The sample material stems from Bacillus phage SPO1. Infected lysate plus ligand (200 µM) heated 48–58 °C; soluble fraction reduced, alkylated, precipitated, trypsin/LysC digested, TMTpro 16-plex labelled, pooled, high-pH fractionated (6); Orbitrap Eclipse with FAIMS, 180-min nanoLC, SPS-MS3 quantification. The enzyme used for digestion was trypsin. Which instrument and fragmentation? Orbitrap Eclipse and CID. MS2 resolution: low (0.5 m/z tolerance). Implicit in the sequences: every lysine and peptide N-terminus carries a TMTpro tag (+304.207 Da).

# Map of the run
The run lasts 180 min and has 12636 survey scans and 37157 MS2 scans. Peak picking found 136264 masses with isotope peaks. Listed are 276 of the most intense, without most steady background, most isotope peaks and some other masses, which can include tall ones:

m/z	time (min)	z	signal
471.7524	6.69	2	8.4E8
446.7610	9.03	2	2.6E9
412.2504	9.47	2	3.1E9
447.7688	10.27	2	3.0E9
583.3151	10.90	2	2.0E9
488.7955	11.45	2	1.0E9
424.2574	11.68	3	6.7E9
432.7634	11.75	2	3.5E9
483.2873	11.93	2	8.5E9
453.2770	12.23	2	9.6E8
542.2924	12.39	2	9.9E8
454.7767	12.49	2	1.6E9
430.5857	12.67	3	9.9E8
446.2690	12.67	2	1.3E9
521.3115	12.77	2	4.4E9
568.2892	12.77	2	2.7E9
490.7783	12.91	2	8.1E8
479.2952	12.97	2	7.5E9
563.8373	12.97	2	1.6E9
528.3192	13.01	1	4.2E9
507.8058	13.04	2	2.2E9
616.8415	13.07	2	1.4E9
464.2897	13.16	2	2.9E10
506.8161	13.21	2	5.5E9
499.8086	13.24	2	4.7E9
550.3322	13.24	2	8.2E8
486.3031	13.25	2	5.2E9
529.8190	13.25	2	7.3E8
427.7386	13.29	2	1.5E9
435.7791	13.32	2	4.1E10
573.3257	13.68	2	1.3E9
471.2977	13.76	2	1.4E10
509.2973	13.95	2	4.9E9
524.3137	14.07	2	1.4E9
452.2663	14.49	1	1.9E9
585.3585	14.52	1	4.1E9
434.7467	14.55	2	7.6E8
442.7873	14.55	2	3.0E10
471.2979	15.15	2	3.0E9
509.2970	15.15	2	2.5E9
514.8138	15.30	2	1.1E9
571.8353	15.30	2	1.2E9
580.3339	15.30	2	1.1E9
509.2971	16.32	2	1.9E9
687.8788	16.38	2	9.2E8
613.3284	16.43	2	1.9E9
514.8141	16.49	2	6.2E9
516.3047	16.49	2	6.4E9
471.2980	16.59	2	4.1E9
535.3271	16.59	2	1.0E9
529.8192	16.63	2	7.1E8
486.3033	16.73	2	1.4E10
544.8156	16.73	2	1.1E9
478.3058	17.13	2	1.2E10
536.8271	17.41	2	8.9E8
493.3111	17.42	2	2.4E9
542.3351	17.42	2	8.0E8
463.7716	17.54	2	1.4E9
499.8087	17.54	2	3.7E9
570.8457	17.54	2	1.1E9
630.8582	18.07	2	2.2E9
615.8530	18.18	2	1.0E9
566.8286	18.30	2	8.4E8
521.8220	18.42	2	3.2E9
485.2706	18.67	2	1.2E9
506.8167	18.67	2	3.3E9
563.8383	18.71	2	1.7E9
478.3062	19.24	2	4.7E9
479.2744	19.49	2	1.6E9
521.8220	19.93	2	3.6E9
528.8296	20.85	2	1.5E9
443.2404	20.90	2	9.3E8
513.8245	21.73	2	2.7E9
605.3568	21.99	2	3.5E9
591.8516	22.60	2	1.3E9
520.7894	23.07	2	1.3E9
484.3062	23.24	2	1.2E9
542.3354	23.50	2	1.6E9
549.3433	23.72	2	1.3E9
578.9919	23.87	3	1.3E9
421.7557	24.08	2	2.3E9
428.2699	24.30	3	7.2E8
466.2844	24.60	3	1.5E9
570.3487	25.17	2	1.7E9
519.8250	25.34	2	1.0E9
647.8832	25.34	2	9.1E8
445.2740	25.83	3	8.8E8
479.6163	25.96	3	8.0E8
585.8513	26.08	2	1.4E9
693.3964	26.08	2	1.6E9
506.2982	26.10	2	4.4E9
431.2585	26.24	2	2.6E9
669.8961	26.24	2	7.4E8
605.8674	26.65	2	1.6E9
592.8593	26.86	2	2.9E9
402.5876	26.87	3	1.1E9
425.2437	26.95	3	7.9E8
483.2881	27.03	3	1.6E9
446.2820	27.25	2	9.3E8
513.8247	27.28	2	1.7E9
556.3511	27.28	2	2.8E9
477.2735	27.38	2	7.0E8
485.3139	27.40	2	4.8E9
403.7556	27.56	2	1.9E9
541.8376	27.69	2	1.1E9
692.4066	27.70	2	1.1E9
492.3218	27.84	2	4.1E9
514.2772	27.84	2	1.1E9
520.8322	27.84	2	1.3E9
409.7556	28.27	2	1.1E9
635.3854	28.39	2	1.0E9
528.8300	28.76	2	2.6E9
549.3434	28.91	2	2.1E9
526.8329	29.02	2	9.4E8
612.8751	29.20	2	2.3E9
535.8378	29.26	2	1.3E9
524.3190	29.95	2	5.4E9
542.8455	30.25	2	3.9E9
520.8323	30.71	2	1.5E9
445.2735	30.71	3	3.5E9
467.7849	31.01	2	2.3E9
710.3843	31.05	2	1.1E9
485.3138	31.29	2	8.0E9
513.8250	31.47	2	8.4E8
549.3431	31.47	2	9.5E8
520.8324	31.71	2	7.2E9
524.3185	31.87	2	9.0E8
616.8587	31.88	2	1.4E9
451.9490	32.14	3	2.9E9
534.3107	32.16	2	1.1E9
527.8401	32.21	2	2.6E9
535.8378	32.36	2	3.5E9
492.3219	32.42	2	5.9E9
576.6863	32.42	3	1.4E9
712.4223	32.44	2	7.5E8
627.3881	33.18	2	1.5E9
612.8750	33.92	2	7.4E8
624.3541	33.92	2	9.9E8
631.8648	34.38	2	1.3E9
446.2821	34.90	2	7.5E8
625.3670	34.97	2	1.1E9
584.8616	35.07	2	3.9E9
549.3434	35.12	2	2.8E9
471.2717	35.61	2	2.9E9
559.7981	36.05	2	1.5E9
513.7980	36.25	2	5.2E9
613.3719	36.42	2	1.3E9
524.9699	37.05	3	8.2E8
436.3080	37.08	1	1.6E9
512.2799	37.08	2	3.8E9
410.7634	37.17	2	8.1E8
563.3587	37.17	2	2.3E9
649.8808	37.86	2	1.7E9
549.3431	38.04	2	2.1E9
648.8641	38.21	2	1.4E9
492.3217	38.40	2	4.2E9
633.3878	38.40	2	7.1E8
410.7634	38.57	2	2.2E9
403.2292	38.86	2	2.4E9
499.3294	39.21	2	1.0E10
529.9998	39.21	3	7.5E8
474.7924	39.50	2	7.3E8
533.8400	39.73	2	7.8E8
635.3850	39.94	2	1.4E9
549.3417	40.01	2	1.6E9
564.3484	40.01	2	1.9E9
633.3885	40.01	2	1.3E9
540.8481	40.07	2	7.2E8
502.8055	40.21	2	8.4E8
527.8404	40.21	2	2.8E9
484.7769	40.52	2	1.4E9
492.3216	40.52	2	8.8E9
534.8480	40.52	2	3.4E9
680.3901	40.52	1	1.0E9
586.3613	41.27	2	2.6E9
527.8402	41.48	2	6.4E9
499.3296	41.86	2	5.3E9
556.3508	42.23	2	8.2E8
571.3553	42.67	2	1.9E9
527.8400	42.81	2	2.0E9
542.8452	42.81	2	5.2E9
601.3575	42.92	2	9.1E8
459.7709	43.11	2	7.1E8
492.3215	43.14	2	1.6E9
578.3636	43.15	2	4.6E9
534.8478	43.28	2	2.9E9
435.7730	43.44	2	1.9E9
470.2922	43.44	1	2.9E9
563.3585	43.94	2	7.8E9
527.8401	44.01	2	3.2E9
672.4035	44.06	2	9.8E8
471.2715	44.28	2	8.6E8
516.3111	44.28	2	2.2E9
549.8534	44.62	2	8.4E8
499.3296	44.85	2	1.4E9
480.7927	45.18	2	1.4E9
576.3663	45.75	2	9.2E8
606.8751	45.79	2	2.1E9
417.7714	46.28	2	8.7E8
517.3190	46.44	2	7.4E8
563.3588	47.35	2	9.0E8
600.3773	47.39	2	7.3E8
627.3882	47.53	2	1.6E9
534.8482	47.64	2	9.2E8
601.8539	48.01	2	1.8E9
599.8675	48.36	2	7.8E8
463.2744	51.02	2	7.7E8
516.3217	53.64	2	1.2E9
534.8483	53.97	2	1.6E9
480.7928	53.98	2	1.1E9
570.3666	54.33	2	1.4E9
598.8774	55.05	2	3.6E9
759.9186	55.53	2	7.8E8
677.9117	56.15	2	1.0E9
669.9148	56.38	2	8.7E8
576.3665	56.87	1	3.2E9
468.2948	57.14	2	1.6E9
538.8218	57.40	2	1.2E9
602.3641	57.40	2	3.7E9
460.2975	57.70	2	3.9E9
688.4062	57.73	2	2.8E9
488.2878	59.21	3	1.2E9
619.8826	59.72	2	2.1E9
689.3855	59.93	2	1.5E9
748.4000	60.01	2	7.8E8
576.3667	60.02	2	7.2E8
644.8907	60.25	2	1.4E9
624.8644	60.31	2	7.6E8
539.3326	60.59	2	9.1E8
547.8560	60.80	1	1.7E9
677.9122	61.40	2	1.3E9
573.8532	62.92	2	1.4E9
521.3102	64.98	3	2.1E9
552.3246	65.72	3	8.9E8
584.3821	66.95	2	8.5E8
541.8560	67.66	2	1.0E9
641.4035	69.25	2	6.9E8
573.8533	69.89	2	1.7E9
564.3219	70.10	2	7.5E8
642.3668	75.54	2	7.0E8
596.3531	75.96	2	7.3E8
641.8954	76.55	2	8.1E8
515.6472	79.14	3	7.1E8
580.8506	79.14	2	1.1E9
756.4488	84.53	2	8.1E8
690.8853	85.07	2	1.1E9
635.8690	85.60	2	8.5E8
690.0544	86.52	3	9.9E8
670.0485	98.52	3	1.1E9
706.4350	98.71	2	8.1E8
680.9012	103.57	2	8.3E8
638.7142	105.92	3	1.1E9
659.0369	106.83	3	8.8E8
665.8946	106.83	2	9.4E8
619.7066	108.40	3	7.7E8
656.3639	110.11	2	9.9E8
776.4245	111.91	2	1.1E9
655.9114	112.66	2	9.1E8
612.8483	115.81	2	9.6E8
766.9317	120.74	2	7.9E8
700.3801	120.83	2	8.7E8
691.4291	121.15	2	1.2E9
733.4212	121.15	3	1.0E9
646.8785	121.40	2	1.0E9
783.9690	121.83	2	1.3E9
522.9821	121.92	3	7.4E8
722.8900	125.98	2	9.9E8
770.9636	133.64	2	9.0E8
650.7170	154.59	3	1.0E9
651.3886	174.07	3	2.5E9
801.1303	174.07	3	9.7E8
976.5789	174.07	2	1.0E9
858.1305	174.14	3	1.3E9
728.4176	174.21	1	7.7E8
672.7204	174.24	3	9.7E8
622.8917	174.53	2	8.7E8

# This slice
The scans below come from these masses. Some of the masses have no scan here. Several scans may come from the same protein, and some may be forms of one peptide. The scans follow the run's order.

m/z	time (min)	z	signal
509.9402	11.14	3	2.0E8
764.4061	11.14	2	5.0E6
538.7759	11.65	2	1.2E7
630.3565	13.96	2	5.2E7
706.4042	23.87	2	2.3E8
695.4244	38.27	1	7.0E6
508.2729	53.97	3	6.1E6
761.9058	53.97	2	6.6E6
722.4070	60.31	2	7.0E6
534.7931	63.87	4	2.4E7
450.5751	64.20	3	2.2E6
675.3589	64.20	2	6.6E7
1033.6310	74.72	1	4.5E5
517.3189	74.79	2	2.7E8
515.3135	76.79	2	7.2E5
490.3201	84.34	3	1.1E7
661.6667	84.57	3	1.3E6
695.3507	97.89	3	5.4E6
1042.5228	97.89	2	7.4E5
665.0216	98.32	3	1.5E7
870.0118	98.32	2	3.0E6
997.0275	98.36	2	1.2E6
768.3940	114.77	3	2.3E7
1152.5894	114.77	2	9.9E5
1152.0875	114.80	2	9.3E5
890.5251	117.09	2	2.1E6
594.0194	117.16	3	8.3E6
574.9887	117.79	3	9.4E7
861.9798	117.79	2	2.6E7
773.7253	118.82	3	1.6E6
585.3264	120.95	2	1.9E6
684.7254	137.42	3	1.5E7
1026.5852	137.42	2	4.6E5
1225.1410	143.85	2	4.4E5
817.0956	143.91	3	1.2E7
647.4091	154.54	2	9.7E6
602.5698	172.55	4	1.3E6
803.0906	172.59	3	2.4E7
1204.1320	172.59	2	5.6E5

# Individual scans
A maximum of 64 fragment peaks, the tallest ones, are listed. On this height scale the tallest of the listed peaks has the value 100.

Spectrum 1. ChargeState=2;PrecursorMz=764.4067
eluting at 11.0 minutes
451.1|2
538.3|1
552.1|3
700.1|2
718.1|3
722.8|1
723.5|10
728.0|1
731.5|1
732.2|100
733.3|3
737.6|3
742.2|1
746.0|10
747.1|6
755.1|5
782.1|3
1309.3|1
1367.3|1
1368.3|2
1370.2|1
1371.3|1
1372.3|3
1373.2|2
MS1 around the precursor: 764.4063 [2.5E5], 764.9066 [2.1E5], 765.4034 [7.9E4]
ID: SM(ox)NEGHTK
ID confidence: probable, 90%
Peak labels: 451.1 y1, 552.1 y2, 746.0 y4, 782.1 b4, 755.1 precursor-H2O++, 747.1 y4 M+1

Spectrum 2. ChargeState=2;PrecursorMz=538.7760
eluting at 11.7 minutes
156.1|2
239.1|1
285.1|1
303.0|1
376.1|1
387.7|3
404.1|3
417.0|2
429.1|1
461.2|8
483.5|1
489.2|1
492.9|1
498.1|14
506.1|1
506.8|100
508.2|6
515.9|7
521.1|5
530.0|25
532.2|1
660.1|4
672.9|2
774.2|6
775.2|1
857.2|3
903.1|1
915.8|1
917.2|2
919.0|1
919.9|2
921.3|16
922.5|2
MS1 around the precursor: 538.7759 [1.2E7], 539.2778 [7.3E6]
ID: VGAQNM(ox)H
ID confidence: confident, 99%
Peak labels: 156.1 y1, 672.9 y6, 404.1 b1, 461.2 b2, 660.1 b4, 774.2 b5, 921.3 b6, 775.2 b5 M+1

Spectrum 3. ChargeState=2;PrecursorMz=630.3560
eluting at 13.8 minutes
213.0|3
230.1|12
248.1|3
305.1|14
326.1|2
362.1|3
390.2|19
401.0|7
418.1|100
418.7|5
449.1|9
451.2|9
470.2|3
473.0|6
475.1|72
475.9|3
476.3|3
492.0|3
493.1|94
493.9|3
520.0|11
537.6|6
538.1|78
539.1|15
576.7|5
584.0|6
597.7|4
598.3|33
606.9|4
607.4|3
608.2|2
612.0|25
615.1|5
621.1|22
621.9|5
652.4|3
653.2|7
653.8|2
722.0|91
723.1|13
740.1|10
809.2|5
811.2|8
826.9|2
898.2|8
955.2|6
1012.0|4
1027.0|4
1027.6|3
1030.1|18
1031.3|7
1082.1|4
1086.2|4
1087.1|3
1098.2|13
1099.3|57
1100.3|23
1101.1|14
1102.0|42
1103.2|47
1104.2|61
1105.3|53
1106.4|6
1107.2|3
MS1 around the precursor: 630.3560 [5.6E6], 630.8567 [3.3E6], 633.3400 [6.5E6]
ID: GSASDSK
ID confidence: confident, 99%
Peak labels: 451.2 y1, 538.1 y2, 653.2 y3, 740.1 y4, 811.2 y5, 898.2 y6, 362.1 b1, 449.1 b2, 520.0 b3, 606.9 b4, 722.0 b5, 809.2 b6, 492.0 a3, 621.1 precursor-H2O++, 539.1 y2 M+1, 723.1 b5 M+1

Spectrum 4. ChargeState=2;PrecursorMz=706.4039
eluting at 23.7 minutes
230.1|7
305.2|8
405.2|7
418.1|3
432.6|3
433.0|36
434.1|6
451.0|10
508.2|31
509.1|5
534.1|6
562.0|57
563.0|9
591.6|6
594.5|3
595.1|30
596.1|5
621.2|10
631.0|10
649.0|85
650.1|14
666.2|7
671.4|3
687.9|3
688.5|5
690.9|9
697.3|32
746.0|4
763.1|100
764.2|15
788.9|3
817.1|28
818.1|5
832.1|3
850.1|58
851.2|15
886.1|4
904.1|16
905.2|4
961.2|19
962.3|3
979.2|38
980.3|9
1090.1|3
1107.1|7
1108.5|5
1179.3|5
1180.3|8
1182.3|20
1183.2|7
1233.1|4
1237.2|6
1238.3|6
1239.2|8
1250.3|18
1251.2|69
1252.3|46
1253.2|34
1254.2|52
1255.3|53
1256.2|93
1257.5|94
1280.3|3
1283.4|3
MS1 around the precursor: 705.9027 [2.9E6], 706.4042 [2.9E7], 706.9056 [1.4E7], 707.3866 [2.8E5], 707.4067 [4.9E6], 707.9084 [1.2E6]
ID: QESPASGK
ID confidence: confident, 99%
Peak labels: 451.0 y1, 508.2 y2, 595.1 y3, 666.2 y4, 763.1 y5, 850.1 y6, 979.2 y7, 433.0 b1, 562.0 b2, 649.0 b3, 817.1 b5, 904.1 b6, 961.2 b7, 631.0 b3-H2O, 534.1 a2, 697.3 precursor-H2O++, 509.1 y2 M+1, 563.0 b2 M+1, 596.1 y3 M+1, 650.1 b3 M+1, 764.2 y5 M+1, 818.1 b5 M+1, 851.2 y6 M+1, 905.2 b6 M+1, 980.3 y7 M+1

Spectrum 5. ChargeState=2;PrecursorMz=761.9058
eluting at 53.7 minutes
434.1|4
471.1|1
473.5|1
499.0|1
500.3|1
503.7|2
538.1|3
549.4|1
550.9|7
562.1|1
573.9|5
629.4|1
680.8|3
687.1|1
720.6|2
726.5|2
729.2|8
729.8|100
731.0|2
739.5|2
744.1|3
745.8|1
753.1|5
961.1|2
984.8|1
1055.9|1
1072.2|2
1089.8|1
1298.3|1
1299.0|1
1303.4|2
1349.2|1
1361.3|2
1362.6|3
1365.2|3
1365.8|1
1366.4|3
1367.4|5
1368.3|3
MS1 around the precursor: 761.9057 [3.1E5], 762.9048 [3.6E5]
ID: EQFM(ox)ESK
ID confidence: probable, 90%
Peak labels: 538.1 y2, 1072.2 b6

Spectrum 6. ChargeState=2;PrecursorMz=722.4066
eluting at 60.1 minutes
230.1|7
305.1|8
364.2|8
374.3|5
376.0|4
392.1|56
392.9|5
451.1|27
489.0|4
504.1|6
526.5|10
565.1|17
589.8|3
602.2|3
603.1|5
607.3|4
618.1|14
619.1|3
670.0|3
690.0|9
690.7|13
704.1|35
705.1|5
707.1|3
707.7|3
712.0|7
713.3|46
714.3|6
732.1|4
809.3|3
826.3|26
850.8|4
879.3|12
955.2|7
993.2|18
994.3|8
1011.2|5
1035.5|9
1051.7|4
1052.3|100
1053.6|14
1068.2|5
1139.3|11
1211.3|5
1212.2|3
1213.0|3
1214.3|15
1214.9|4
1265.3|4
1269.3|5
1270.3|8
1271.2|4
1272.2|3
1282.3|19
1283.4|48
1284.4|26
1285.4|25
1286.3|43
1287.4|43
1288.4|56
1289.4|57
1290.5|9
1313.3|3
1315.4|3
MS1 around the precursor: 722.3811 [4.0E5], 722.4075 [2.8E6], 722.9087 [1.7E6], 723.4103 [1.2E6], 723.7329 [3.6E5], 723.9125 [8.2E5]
ID: SPENFNK
ID confidence: confident, 99%
Peak labels: 451.1 y1, 565.1 y2, 826.3 y4, 955.2 y5, 1052.3 y6, 526.5 y6++, 392.1 b1, 489.0 b2, 618.1 b3, 732.1 b4, 879.3 b5, 993.2 b6, 809.3 y4-NH3, 364.2 a1, 704.1 a4, 713.3 precursor-H2O++, 619.1 b3 M+1, 994.3 b6 M+1

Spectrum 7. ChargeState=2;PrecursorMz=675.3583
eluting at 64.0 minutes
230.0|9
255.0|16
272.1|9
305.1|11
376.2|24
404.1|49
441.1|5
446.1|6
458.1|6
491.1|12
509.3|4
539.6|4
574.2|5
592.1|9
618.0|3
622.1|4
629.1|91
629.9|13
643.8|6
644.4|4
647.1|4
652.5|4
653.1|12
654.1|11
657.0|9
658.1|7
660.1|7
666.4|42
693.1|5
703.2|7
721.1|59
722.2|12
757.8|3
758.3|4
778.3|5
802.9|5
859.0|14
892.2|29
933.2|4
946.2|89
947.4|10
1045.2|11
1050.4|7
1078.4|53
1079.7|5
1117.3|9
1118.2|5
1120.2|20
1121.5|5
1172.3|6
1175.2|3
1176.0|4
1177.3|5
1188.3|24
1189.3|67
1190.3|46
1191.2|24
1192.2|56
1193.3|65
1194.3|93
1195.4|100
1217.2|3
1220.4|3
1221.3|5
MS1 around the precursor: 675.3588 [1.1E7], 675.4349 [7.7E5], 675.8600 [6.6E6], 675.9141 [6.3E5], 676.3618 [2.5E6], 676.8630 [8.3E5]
ID: VSTEGNWPR
ID confidence: confident, 99%
Peak labels: 272.1 y2, 458.1 y3, 629.1 y5, 859.0 y7, 946.2 y8, 404.1 b1, 491.1 b2, 592.1 b3, 721.1 b4, 778.3 b5, 892.2 b6, 1078.4 b7, 1175.2 b8, 255.0 y2-NH3, 441.1 y3-NH3, 574.2 b3-H2O, 703.2 b4-H2O, 376.2 a1, 1050.4 a7, 666.4 precursor-H2O++, 629.9 y5 M+1, 722.2 b4 M+1, 947.4 y8 M+1

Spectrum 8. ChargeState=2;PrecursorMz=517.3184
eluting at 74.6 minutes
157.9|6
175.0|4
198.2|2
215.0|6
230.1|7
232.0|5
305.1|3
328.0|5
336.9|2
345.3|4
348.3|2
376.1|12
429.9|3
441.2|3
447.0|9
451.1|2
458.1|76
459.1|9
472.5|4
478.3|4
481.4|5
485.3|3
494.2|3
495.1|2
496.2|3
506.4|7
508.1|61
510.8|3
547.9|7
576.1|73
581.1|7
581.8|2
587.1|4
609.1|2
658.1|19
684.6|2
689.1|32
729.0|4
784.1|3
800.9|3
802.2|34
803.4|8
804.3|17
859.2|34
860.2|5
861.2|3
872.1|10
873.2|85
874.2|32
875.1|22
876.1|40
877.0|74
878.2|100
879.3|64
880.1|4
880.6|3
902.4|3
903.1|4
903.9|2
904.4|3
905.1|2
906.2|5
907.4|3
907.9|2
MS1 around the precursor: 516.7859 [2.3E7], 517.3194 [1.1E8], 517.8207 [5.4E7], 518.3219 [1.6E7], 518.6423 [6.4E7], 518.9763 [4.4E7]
ID: AAELLGR
ID confidence: confident, 99%
Peak labels: 175.0 y1, 232.0 y2, 458.1 y4, 587.1 y5, 658.1 y6, 376.1 b1, 447.0 b2, 576.1 b3, 689.1 b4, 802.2 b5, 859.2 b6, 157.9 y1-NH3, 328.0 y3-NH3, 508.1 precursor-H2O++, 459.1 y4 M+1, 803.4 b5 M+1, 860.2 b6 M+1

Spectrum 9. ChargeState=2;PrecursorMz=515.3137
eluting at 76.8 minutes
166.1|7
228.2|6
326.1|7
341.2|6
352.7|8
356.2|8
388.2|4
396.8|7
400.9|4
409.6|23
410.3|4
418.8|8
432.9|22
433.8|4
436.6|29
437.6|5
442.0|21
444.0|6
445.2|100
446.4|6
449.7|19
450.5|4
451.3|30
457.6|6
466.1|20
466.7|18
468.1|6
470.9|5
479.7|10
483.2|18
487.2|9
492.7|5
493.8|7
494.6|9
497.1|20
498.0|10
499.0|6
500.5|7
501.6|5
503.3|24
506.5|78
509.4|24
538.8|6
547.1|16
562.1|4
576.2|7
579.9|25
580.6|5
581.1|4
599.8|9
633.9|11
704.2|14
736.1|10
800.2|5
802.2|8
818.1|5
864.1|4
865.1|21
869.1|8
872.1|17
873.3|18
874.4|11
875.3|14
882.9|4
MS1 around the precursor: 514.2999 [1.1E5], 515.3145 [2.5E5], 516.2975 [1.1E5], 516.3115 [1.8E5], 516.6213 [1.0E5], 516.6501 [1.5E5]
ID: unidentified

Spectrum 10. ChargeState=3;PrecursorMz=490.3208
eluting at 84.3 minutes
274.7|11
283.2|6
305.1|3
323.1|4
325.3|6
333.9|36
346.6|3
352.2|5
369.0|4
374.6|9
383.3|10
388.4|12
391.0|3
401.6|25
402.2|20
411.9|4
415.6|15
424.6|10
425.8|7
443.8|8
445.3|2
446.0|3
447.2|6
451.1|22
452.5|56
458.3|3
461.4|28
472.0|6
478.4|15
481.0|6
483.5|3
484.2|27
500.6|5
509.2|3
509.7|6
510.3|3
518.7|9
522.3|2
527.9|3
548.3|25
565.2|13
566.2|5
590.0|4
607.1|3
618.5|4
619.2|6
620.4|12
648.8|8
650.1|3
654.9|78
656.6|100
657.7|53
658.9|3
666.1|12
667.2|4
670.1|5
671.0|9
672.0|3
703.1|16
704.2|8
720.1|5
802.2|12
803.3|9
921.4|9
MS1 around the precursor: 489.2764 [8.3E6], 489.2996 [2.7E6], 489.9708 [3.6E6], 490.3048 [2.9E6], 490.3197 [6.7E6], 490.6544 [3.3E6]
ID: RYILAPK
ID confidence: probable, 85%
Peak labels: 451.1 y1, 548.3 y2, 274.7 y2++, 619.2 y3, 921.4 b5, 509.7 b6++, 452.5 b5-H2O++, 461.4 b5++ or b1

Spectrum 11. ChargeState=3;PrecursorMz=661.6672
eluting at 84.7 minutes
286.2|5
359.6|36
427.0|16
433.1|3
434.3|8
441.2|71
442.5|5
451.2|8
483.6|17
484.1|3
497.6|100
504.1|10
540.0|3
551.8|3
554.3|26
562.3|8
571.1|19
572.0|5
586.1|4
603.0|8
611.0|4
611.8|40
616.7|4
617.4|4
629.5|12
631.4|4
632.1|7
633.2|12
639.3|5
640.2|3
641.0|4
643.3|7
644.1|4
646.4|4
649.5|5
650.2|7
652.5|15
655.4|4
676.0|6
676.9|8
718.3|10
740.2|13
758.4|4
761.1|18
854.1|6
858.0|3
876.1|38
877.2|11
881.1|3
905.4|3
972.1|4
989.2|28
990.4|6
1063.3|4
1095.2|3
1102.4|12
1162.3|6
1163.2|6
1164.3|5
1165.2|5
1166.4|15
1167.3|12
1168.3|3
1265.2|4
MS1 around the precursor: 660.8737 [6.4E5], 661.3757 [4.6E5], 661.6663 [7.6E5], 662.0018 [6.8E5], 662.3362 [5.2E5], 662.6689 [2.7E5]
ID: EHFYIIDEQNNTR
ID confidence: confident, 99%
Peak labels: 504.1 y4, 632.1 y5, 761.1 y6, 876.1 y7, 989.2 y8, 1102.4 y9, 551.8 y9++, 633.2 y10++, 434.3 b1, 571.1 b2, 718.3 b3, 359.6 b3++, 441.2 b4++, 497.6 b5++, 554.3 b6++, 611.8 b7++, 740.2 b9++, 603.0 b7-H2O++, 572.0 b2 M+1, 877.2 y7 M+1, 990.4 y8 M+1

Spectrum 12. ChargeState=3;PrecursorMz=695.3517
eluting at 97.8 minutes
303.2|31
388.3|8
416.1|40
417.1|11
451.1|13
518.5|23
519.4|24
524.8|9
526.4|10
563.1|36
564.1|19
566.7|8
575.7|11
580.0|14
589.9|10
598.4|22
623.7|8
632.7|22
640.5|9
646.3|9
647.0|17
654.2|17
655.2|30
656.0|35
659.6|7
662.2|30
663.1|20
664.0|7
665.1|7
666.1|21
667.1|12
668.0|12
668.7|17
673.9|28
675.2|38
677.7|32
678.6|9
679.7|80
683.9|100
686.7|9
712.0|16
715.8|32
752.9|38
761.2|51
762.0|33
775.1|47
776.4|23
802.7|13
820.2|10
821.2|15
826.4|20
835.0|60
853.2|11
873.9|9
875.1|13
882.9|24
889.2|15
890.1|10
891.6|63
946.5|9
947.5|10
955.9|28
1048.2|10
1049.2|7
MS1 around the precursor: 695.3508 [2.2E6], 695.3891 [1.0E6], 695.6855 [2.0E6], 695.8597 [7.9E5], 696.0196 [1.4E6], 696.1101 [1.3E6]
ID: EEVLNM(ox)NNQEFLQR
ID confidence: confident, 99%
Peak labels: 303.2 y2, 416.1 y3, 820.2 y6, 524.8 y8++, 598.4 y9++, 655.2 y10++, 712.0 y11++, 662.2 b3, 388.3 b4++, 575.7 b7++, 632.7 b8++, 835.0 b11++, 891.6 b12++, 675.2 y5-NH3, 566.7 b7-H2O++, 623.7 b8-H2O++, 946.5 b13-H2O++, 563.1 y4 or b2, 761.2 y12++ or b10++, 417.1 y3 M+1

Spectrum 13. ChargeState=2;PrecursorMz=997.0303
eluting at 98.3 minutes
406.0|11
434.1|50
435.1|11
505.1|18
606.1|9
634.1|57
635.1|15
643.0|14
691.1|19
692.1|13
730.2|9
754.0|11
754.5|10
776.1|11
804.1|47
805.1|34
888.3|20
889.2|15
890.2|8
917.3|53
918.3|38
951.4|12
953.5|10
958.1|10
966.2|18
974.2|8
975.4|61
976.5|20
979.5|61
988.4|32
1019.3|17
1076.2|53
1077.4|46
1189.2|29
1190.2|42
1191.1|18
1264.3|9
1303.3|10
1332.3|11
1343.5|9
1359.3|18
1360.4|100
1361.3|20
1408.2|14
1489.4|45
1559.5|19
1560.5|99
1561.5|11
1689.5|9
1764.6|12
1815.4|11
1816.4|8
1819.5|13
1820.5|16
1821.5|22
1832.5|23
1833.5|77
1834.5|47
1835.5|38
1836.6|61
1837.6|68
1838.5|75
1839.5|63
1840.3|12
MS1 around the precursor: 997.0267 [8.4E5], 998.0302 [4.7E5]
ID: EAEGLLTSGTSGPSINR
ID confidence: confident, 99%
Peak labels: 643.0 y6, 730.2 y7, 888.3 y9, 975.4 y10, 1076.2 y11, 1189.2 y12, 1359.3 y14, 1559.5 y16, 434.1 b1, 505.1 b2, 634.1 b3, 691.1 b4, 804.1 b5, 917.3 b6, 406.0 a1, 606.1 a3, 776.1 a5, 435.1 b1 M+1, 635.1 b3 M+1, 918.3 b6 M+1, 976.5 y10 M+1

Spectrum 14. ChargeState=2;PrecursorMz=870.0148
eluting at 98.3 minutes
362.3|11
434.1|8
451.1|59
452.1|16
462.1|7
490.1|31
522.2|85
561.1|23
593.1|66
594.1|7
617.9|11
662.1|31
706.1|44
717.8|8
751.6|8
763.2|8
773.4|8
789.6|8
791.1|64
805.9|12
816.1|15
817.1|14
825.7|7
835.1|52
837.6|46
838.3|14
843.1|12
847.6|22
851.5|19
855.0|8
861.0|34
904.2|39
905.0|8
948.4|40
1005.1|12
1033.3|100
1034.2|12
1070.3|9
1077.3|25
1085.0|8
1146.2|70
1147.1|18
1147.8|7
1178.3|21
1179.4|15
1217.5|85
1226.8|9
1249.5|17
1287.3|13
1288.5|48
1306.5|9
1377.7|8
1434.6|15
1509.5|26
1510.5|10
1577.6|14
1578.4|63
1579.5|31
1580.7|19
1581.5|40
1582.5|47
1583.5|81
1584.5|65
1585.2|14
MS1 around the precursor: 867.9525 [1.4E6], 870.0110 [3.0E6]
ID: GQATEIEIAAK
ID confidence: confident, 99%
Peak labels: 451.1 y1, 522.2 y2, 593.1 y3, 706.1 y4, 835.1 y5, 948.4 y6, 1077.3 y7, 1178.3 y8, 1249.5 y9, 1377.7 y10, 490.1 b2, 561.1 b3, 662.1 b4, 791.1 b5, 904.2 b6, 1033.3 b7, 1146.2 b8, 1217.5 b9, 1288.5 b10, 434.1 y1-NH3, 773.4 b5-H2O, 462.1 a2, 763.2 a5, 861.0 precursor-H2O++, 452.1 y1 M+1, 594.1 y3 M+1, 1034.2 b7 M+1, 1147.1 b8 M+1, 1179.4 y8 M+1

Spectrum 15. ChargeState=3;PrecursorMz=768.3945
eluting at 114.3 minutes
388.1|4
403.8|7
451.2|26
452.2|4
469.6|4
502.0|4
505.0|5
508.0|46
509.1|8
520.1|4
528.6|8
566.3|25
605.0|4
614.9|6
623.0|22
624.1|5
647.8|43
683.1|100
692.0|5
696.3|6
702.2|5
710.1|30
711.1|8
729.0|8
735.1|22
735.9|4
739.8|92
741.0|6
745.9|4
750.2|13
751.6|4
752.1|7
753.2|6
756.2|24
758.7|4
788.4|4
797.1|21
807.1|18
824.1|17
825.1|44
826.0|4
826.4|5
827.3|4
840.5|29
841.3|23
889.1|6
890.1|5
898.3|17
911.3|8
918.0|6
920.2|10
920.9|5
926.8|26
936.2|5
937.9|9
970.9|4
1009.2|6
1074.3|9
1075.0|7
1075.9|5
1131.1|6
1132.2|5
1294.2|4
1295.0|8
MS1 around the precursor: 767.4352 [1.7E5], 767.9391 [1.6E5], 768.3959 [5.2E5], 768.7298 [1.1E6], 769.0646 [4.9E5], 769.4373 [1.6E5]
ID: SM(ox)ITASYGYALDSDGK
ID confidence: confident, 99%
Peak labels: 451.2 y1, 508.0 y2, 623.0 y3, 710.1 y4, 825.1 y5, 469.6 y6++, 1009.2 y7, 505.0 y7++, 824.1 b5, 911.3 b6, 1074.3 b7, 566.3 b8++, 1294.2 b9, 647.8 b9++, 683.1 b10++, 739.8 b11++, 797.1 b12++, 840.5 b13++, 898.3 b14++, 926.8 b15++, 605.0 y3-H2O, 692.0 y4-H2O, 807.1 y5-H2O, 920.2 y6-H2O, 735.1 b4-H2O, 452.2 y1 M+1, 509.1 y2 M+1, 711.1 y4 M+1, 735.9 b4-H2O M+1, 826.0 y5 M+1

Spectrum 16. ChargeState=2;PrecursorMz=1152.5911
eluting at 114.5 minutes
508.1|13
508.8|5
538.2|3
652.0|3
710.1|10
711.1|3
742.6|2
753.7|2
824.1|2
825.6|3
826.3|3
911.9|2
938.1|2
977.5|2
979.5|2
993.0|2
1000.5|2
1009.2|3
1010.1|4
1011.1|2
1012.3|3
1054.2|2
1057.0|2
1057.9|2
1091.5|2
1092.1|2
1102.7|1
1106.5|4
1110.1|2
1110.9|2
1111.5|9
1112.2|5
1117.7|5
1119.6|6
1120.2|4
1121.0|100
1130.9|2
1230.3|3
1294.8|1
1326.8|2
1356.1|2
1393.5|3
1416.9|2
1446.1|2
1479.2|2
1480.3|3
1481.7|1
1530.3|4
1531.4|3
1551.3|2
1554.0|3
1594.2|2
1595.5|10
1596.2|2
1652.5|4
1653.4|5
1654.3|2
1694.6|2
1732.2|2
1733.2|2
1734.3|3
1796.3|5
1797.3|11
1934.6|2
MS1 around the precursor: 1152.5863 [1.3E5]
ID: SM(ox)ITASYGYALDSDGK picked at isotope +1
ID confidence: likely, 70%
Peak labels: 508.1 y2, 710.1 y4, 938.1 y6, 1009.2 y7, 826.3 y13++, 652.0 b3, 711.1 y4 M+1

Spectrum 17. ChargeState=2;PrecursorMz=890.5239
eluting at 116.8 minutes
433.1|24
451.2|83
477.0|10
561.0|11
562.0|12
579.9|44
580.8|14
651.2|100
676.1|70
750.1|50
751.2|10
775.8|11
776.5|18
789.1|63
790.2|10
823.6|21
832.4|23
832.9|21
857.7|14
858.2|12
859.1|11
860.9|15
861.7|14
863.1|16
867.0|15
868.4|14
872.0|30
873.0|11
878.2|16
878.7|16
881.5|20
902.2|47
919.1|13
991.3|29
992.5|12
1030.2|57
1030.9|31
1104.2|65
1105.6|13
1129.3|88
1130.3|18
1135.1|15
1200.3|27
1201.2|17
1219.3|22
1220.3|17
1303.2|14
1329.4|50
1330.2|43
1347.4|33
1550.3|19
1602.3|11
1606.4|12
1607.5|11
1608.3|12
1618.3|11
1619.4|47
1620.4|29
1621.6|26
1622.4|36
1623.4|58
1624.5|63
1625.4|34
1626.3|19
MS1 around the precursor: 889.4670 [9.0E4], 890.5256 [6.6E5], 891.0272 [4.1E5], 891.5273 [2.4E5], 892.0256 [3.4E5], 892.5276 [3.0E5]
ID: QQDLLQVAEK
ID confidence: confident, 99%
Peak labels: 451.2 y1, 579.9 y2, 651.2 y3, 750.1 y4, 878.2 y5, 991.3 y6, 1104.2 y7, 1219.3 y8, 1347.4 y9, 433.1 b1, 561.0 b2, 676.1 b3, 789.1 b4, 902.2 b5, 1030.2 b6, 1129.3 b7, 1200.3 b8, 1329.4 b9, 562.0 y2-H2O, 881.5 precursor-H2O++, 580.8 y2 M+1, 751.2 y4 M+1, 790.2 b4 M+1, 992.5 y6 M+1, 1130.3 b7 M+1, 1201.2 b8 M+1, 1220.3 y8 M+1, 1330.2 b9 M+1

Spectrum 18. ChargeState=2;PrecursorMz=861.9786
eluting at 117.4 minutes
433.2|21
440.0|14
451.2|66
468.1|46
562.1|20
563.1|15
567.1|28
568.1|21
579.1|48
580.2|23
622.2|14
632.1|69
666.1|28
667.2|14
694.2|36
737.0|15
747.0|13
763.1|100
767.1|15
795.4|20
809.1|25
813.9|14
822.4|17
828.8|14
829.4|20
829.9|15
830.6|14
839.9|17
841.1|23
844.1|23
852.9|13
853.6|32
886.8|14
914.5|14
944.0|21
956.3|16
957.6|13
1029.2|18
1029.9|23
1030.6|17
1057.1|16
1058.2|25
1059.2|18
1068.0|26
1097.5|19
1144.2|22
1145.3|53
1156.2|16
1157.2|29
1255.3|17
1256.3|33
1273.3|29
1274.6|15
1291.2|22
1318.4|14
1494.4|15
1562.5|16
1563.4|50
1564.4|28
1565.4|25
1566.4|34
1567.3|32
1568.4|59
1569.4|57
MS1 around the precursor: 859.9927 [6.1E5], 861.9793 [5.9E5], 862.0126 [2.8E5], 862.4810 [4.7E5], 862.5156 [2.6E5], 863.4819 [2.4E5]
ID: YVVTFDDQK
ID confidence: confident, 99%
Peak labels: 451.2 y1, 579.1 y2, 694.2 y3, 809.1 y4, 956.3 y5, 1057.1 y6, 1156.2 y7, 468.1 b1, 567.1 b2, 666.1 b3, 767.1 b4, 914.5 b5, 1029.2 b6, 433.2 y1-H2O, 562.1 y2-NH3, 440.0 a1, 1255.3 y8 or b8-NH3, 852.9 precursor-H2O++, 853.6 precursor-NH3++, 580.2 y2 M+1, 667.2 b3 M+1

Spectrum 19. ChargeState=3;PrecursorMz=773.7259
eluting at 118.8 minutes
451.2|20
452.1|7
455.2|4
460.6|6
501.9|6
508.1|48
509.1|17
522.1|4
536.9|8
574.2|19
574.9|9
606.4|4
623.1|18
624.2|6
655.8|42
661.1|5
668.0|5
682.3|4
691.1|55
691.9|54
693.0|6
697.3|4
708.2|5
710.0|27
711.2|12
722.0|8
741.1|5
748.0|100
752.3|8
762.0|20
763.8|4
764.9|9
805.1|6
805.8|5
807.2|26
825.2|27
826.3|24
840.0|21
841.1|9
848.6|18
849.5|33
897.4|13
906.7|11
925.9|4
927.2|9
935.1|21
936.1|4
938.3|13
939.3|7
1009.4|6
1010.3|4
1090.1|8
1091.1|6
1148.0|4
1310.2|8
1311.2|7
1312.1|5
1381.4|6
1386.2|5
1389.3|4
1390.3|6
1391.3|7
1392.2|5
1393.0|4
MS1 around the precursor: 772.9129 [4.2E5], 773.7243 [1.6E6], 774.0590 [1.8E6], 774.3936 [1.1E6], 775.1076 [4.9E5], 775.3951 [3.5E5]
Compared with scan 15, this peptide measures about 15.99 Da heavier. Recurring here: scan 15's y1, y2, y3, y4, y5 and y7. Moved by the same mass, divided by the ion's charge: scan 15's b6 to 927.2, b8++ to 574.2, b9++ to 655.8, b10++ to 691.1, b11++ to 748.0.
ID: SM(diox)ITASYGYALDSDGK
ID confidence: probable, 85%
Peak labels: 451.2 y1, 508.1 y2, 623.1 y3, 710.0 y4, 825.2 y5, 938.3 y6, 1009.4 y7, 668.0 b3, 927.2 b6, 574.2 b8++, 655.8 b9++, 1381.4 b10, 691.1 b10++, 748.0 b11++, 805.1 b12++, 848.6 b13++, 906.7 b14++, 935.1 b15++, 807.2 y5-H2O, 897.4 b14-H2O++, 452.1 y1 M+1, 509.1 y2 M+1, 624.2 y3 M+1, 711.2 y4 M+1, 939.3 y6 M+1, 1010.3 y7 M+1

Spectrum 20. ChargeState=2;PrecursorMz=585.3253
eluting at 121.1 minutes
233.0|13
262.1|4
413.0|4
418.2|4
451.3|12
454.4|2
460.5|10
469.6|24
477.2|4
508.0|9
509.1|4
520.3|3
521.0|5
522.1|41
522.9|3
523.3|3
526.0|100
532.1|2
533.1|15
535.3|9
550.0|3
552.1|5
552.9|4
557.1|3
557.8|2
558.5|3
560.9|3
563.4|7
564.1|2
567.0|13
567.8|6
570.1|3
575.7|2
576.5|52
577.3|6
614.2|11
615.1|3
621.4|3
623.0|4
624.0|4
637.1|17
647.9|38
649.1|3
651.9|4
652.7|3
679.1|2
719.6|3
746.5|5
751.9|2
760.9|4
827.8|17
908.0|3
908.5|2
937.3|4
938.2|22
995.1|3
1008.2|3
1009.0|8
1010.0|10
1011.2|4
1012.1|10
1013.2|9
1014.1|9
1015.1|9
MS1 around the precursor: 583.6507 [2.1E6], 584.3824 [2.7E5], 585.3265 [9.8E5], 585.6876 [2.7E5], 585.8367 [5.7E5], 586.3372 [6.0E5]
ID: IDDIFSR
ID confidence: possible, 40%
Peak labels: 522.1 y4, 637.1 y5, 418.2 b1, 533.1 b2, 647.9 b3, 576.5 precursor-H2O++, 649.1 b3 M+1

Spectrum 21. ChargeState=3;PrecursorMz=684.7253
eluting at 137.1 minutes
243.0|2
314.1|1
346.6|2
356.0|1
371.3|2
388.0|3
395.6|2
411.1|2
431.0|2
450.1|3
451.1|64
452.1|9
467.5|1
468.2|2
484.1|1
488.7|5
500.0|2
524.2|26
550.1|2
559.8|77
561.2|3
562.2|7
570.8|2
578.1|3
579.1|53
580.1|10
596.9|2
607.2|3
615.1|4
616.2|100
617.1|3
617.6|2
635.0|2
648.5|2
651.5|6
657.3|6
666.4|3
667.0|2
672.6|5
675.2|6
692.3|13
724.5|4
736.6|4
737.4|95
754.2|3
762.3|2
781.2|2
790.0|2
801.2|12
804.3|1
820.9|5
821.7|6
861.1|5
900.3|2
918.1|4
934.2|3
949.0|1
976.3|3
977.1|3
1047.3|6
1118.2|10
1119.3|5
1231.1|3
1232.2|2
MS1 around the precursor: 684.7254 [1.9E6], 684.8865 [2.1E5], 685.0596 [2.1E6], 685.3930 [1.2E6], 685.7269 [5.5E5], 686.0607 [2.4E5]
ID: M(ox)QPLADAAIELQK
ID confidence: confident, 99%
Peak labels: 451.1 y1, 579.1 y2, 692.3 y3, 346.6 y3++, 861.1 b5, 976.3 b6, 488.7 b6++, 1047.3 b7, 524.2 b7++, 1118.2 b8, 559.8 b8++, 616.2 b9++, 561.2 y2-H2O, 675.2 y3-NH3, 607.2 b9-H2O++, 737.4 b11++ or y11++, 801.2 b12++ or y12++, 1119.3 b8 M+1

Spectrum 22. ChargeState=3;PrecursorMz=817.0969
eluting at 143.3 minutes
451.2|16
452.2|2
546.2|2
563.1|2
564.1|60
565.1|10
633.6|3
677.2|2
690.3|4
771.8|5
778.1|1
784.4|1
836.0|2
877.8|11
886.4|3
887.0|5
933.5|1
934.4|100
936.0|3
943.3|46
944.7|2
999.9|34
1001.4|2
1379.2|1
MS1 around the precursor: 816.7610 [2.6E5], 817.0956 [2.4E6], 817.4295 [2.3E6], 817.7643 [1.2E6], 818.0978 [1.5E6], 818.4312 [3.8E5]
ID: QQDENM(ox)EALYETIIK
ID confidence: confident, 99%
Peak labels: 451.2 y1, 564.1 y2, 677.2 y3, 633.6 b8++, 690.3 b9++, 771.8 b10++, 943.3 b13++, 999.9 b14++, 877.8 b12-H2O++, 934.4 b13-H2O++, 452.2 y1 M+1, 565.1 y2 M+1

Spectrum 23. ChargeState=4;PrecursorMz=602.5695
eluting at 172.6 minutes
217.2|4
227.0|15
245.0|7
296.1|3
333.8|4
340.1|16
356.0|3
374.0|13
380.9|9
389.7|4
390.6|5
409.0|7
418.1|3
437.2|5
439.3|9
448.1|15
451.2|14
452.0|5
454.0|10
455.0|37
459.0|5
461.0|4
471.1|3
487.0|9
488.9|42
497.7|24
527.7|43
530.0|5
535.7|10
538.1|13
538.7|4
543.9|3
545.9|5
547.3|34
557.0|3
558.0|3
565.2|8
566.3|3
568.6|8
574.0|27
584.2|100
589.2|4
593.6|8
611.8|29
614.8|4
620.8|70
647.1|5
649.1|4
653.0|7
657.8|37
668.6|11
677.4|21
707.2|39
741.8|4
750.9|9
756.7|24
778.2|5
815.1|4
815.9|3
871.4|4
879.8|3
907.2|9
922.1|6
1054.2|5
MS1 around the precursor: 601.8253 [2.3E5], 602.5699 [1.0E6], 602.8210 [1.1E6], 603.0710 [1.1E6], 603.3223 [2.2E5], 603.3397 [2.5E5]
ID: NETEEFLFVVDNTNK
ID confidence: confident, 99%
Peak labels: 451.2 y1, 565.2 y2, 333.8 y3++, 497.7 y6++, 620.8 y8++, 677.4 y9++, 750.9 y10++, 778.2 b4, 907.2 b5, 527.7 b6++, 584.2 b7++, 657.8 b8++, 707.2 b9++, 756.7 b10++, 611.8 y8-H2O++, 668.6 y9-H2O++, 547.3 y7++ or y2-H2O, 452.0 y1 M+1, 566.3 y2 M+1

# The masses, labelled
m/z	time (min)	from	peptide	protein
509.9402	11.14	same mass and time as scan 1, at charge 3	SM(ox)NEGHTK	-
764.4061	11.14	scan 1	SM(ox)NEGHTK	-
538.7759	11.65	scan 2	VGAQNM(ox)H	-
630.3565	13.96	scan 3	GSASDSK	-
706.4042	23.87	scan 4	QESPASGK	-
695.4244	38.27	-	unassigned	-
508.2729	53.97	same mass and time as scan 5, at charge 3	EQFM(ox)ESK	-
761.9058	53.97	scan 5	EQFM(ox)ESK	-
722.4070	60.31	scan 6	SPENFNK	-
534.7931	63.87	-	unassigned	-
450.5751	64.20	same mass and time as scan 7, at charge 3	VSTEGNWPR	-
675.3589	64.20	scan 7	VSTEGNWPR	-
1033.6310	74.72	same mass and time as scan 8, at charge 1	AAELLGR	-
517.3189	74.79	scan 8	AAELLGR	-
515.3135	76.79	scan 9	unassigned	-
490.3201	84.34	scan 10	RYILAPK	-
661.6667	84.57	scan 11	EHFYIIDEQNNTR	-
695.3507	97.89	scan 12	EEVLNM(ox)NNQEFLQR	-
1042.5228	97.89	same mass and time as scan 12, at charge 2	EEVLNM(ox)NNQEFLQR	-
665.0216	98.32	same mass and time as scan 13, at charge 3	EAEGLLTSGTSGPSINR	-
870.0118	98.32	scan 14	GQATEIEIAAK	-
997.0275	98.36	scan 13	EAEGLLTSGTSGPSINR	-
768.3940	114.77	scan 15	SM(ox)ITASYGYALDSDGK	-
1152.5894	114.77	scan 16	SM(ox)ITASYGYALDSDGK picked at isotope +1 (uncertain)	-
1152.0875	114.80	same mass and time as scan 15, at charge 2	SM(ox)ITASYGYALDSDGK	-
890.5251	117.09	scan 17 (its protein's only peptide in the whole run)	QQDLLQVAEK	E22 protein (Q08401) (rests on one peptide)
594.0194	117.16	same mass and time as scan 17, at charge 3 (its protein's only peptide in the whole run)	QQDLLQVAEK	E22 protein (Q08401) (rests on one peptide)
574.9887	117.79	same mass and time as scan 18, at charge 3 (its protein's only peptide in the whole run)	YVVTFDDQK	Gp2.22 (B6V2Z4) (rests on one peptide)
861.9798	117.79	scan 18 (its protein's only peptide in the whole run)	YVVTFDDQK	Gp2.22 (B6V2Z4) (rests on one peptide)
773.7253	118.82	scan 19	SM(diox)ITASYGYALDSDGK	-
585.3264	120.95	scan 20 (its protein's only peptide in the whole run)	IDDIFSR (only a guess)	Gp7.1 (B6V2P1), if the peptide is right (rests on one peptide)
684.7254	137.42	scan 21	M(ox)QPLADAAIELQK	-
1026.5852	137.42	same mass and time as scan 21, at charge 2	M(ox)QPLADAAIELQK	-
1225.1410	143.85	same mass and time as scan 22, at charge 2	QQDENM(ox)EALYETIIK	-
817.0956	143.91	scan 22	QQDENM(ox)EALYETIIK	-
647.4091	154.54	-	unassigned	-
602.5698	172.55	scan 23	NETEEFLFVVDNTNK	-
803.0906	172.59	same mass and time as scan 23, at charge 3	NETEEFLFVVDNTNK	-
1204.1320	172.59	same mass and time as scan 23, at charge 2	NETEEFLFVVDNTNK	-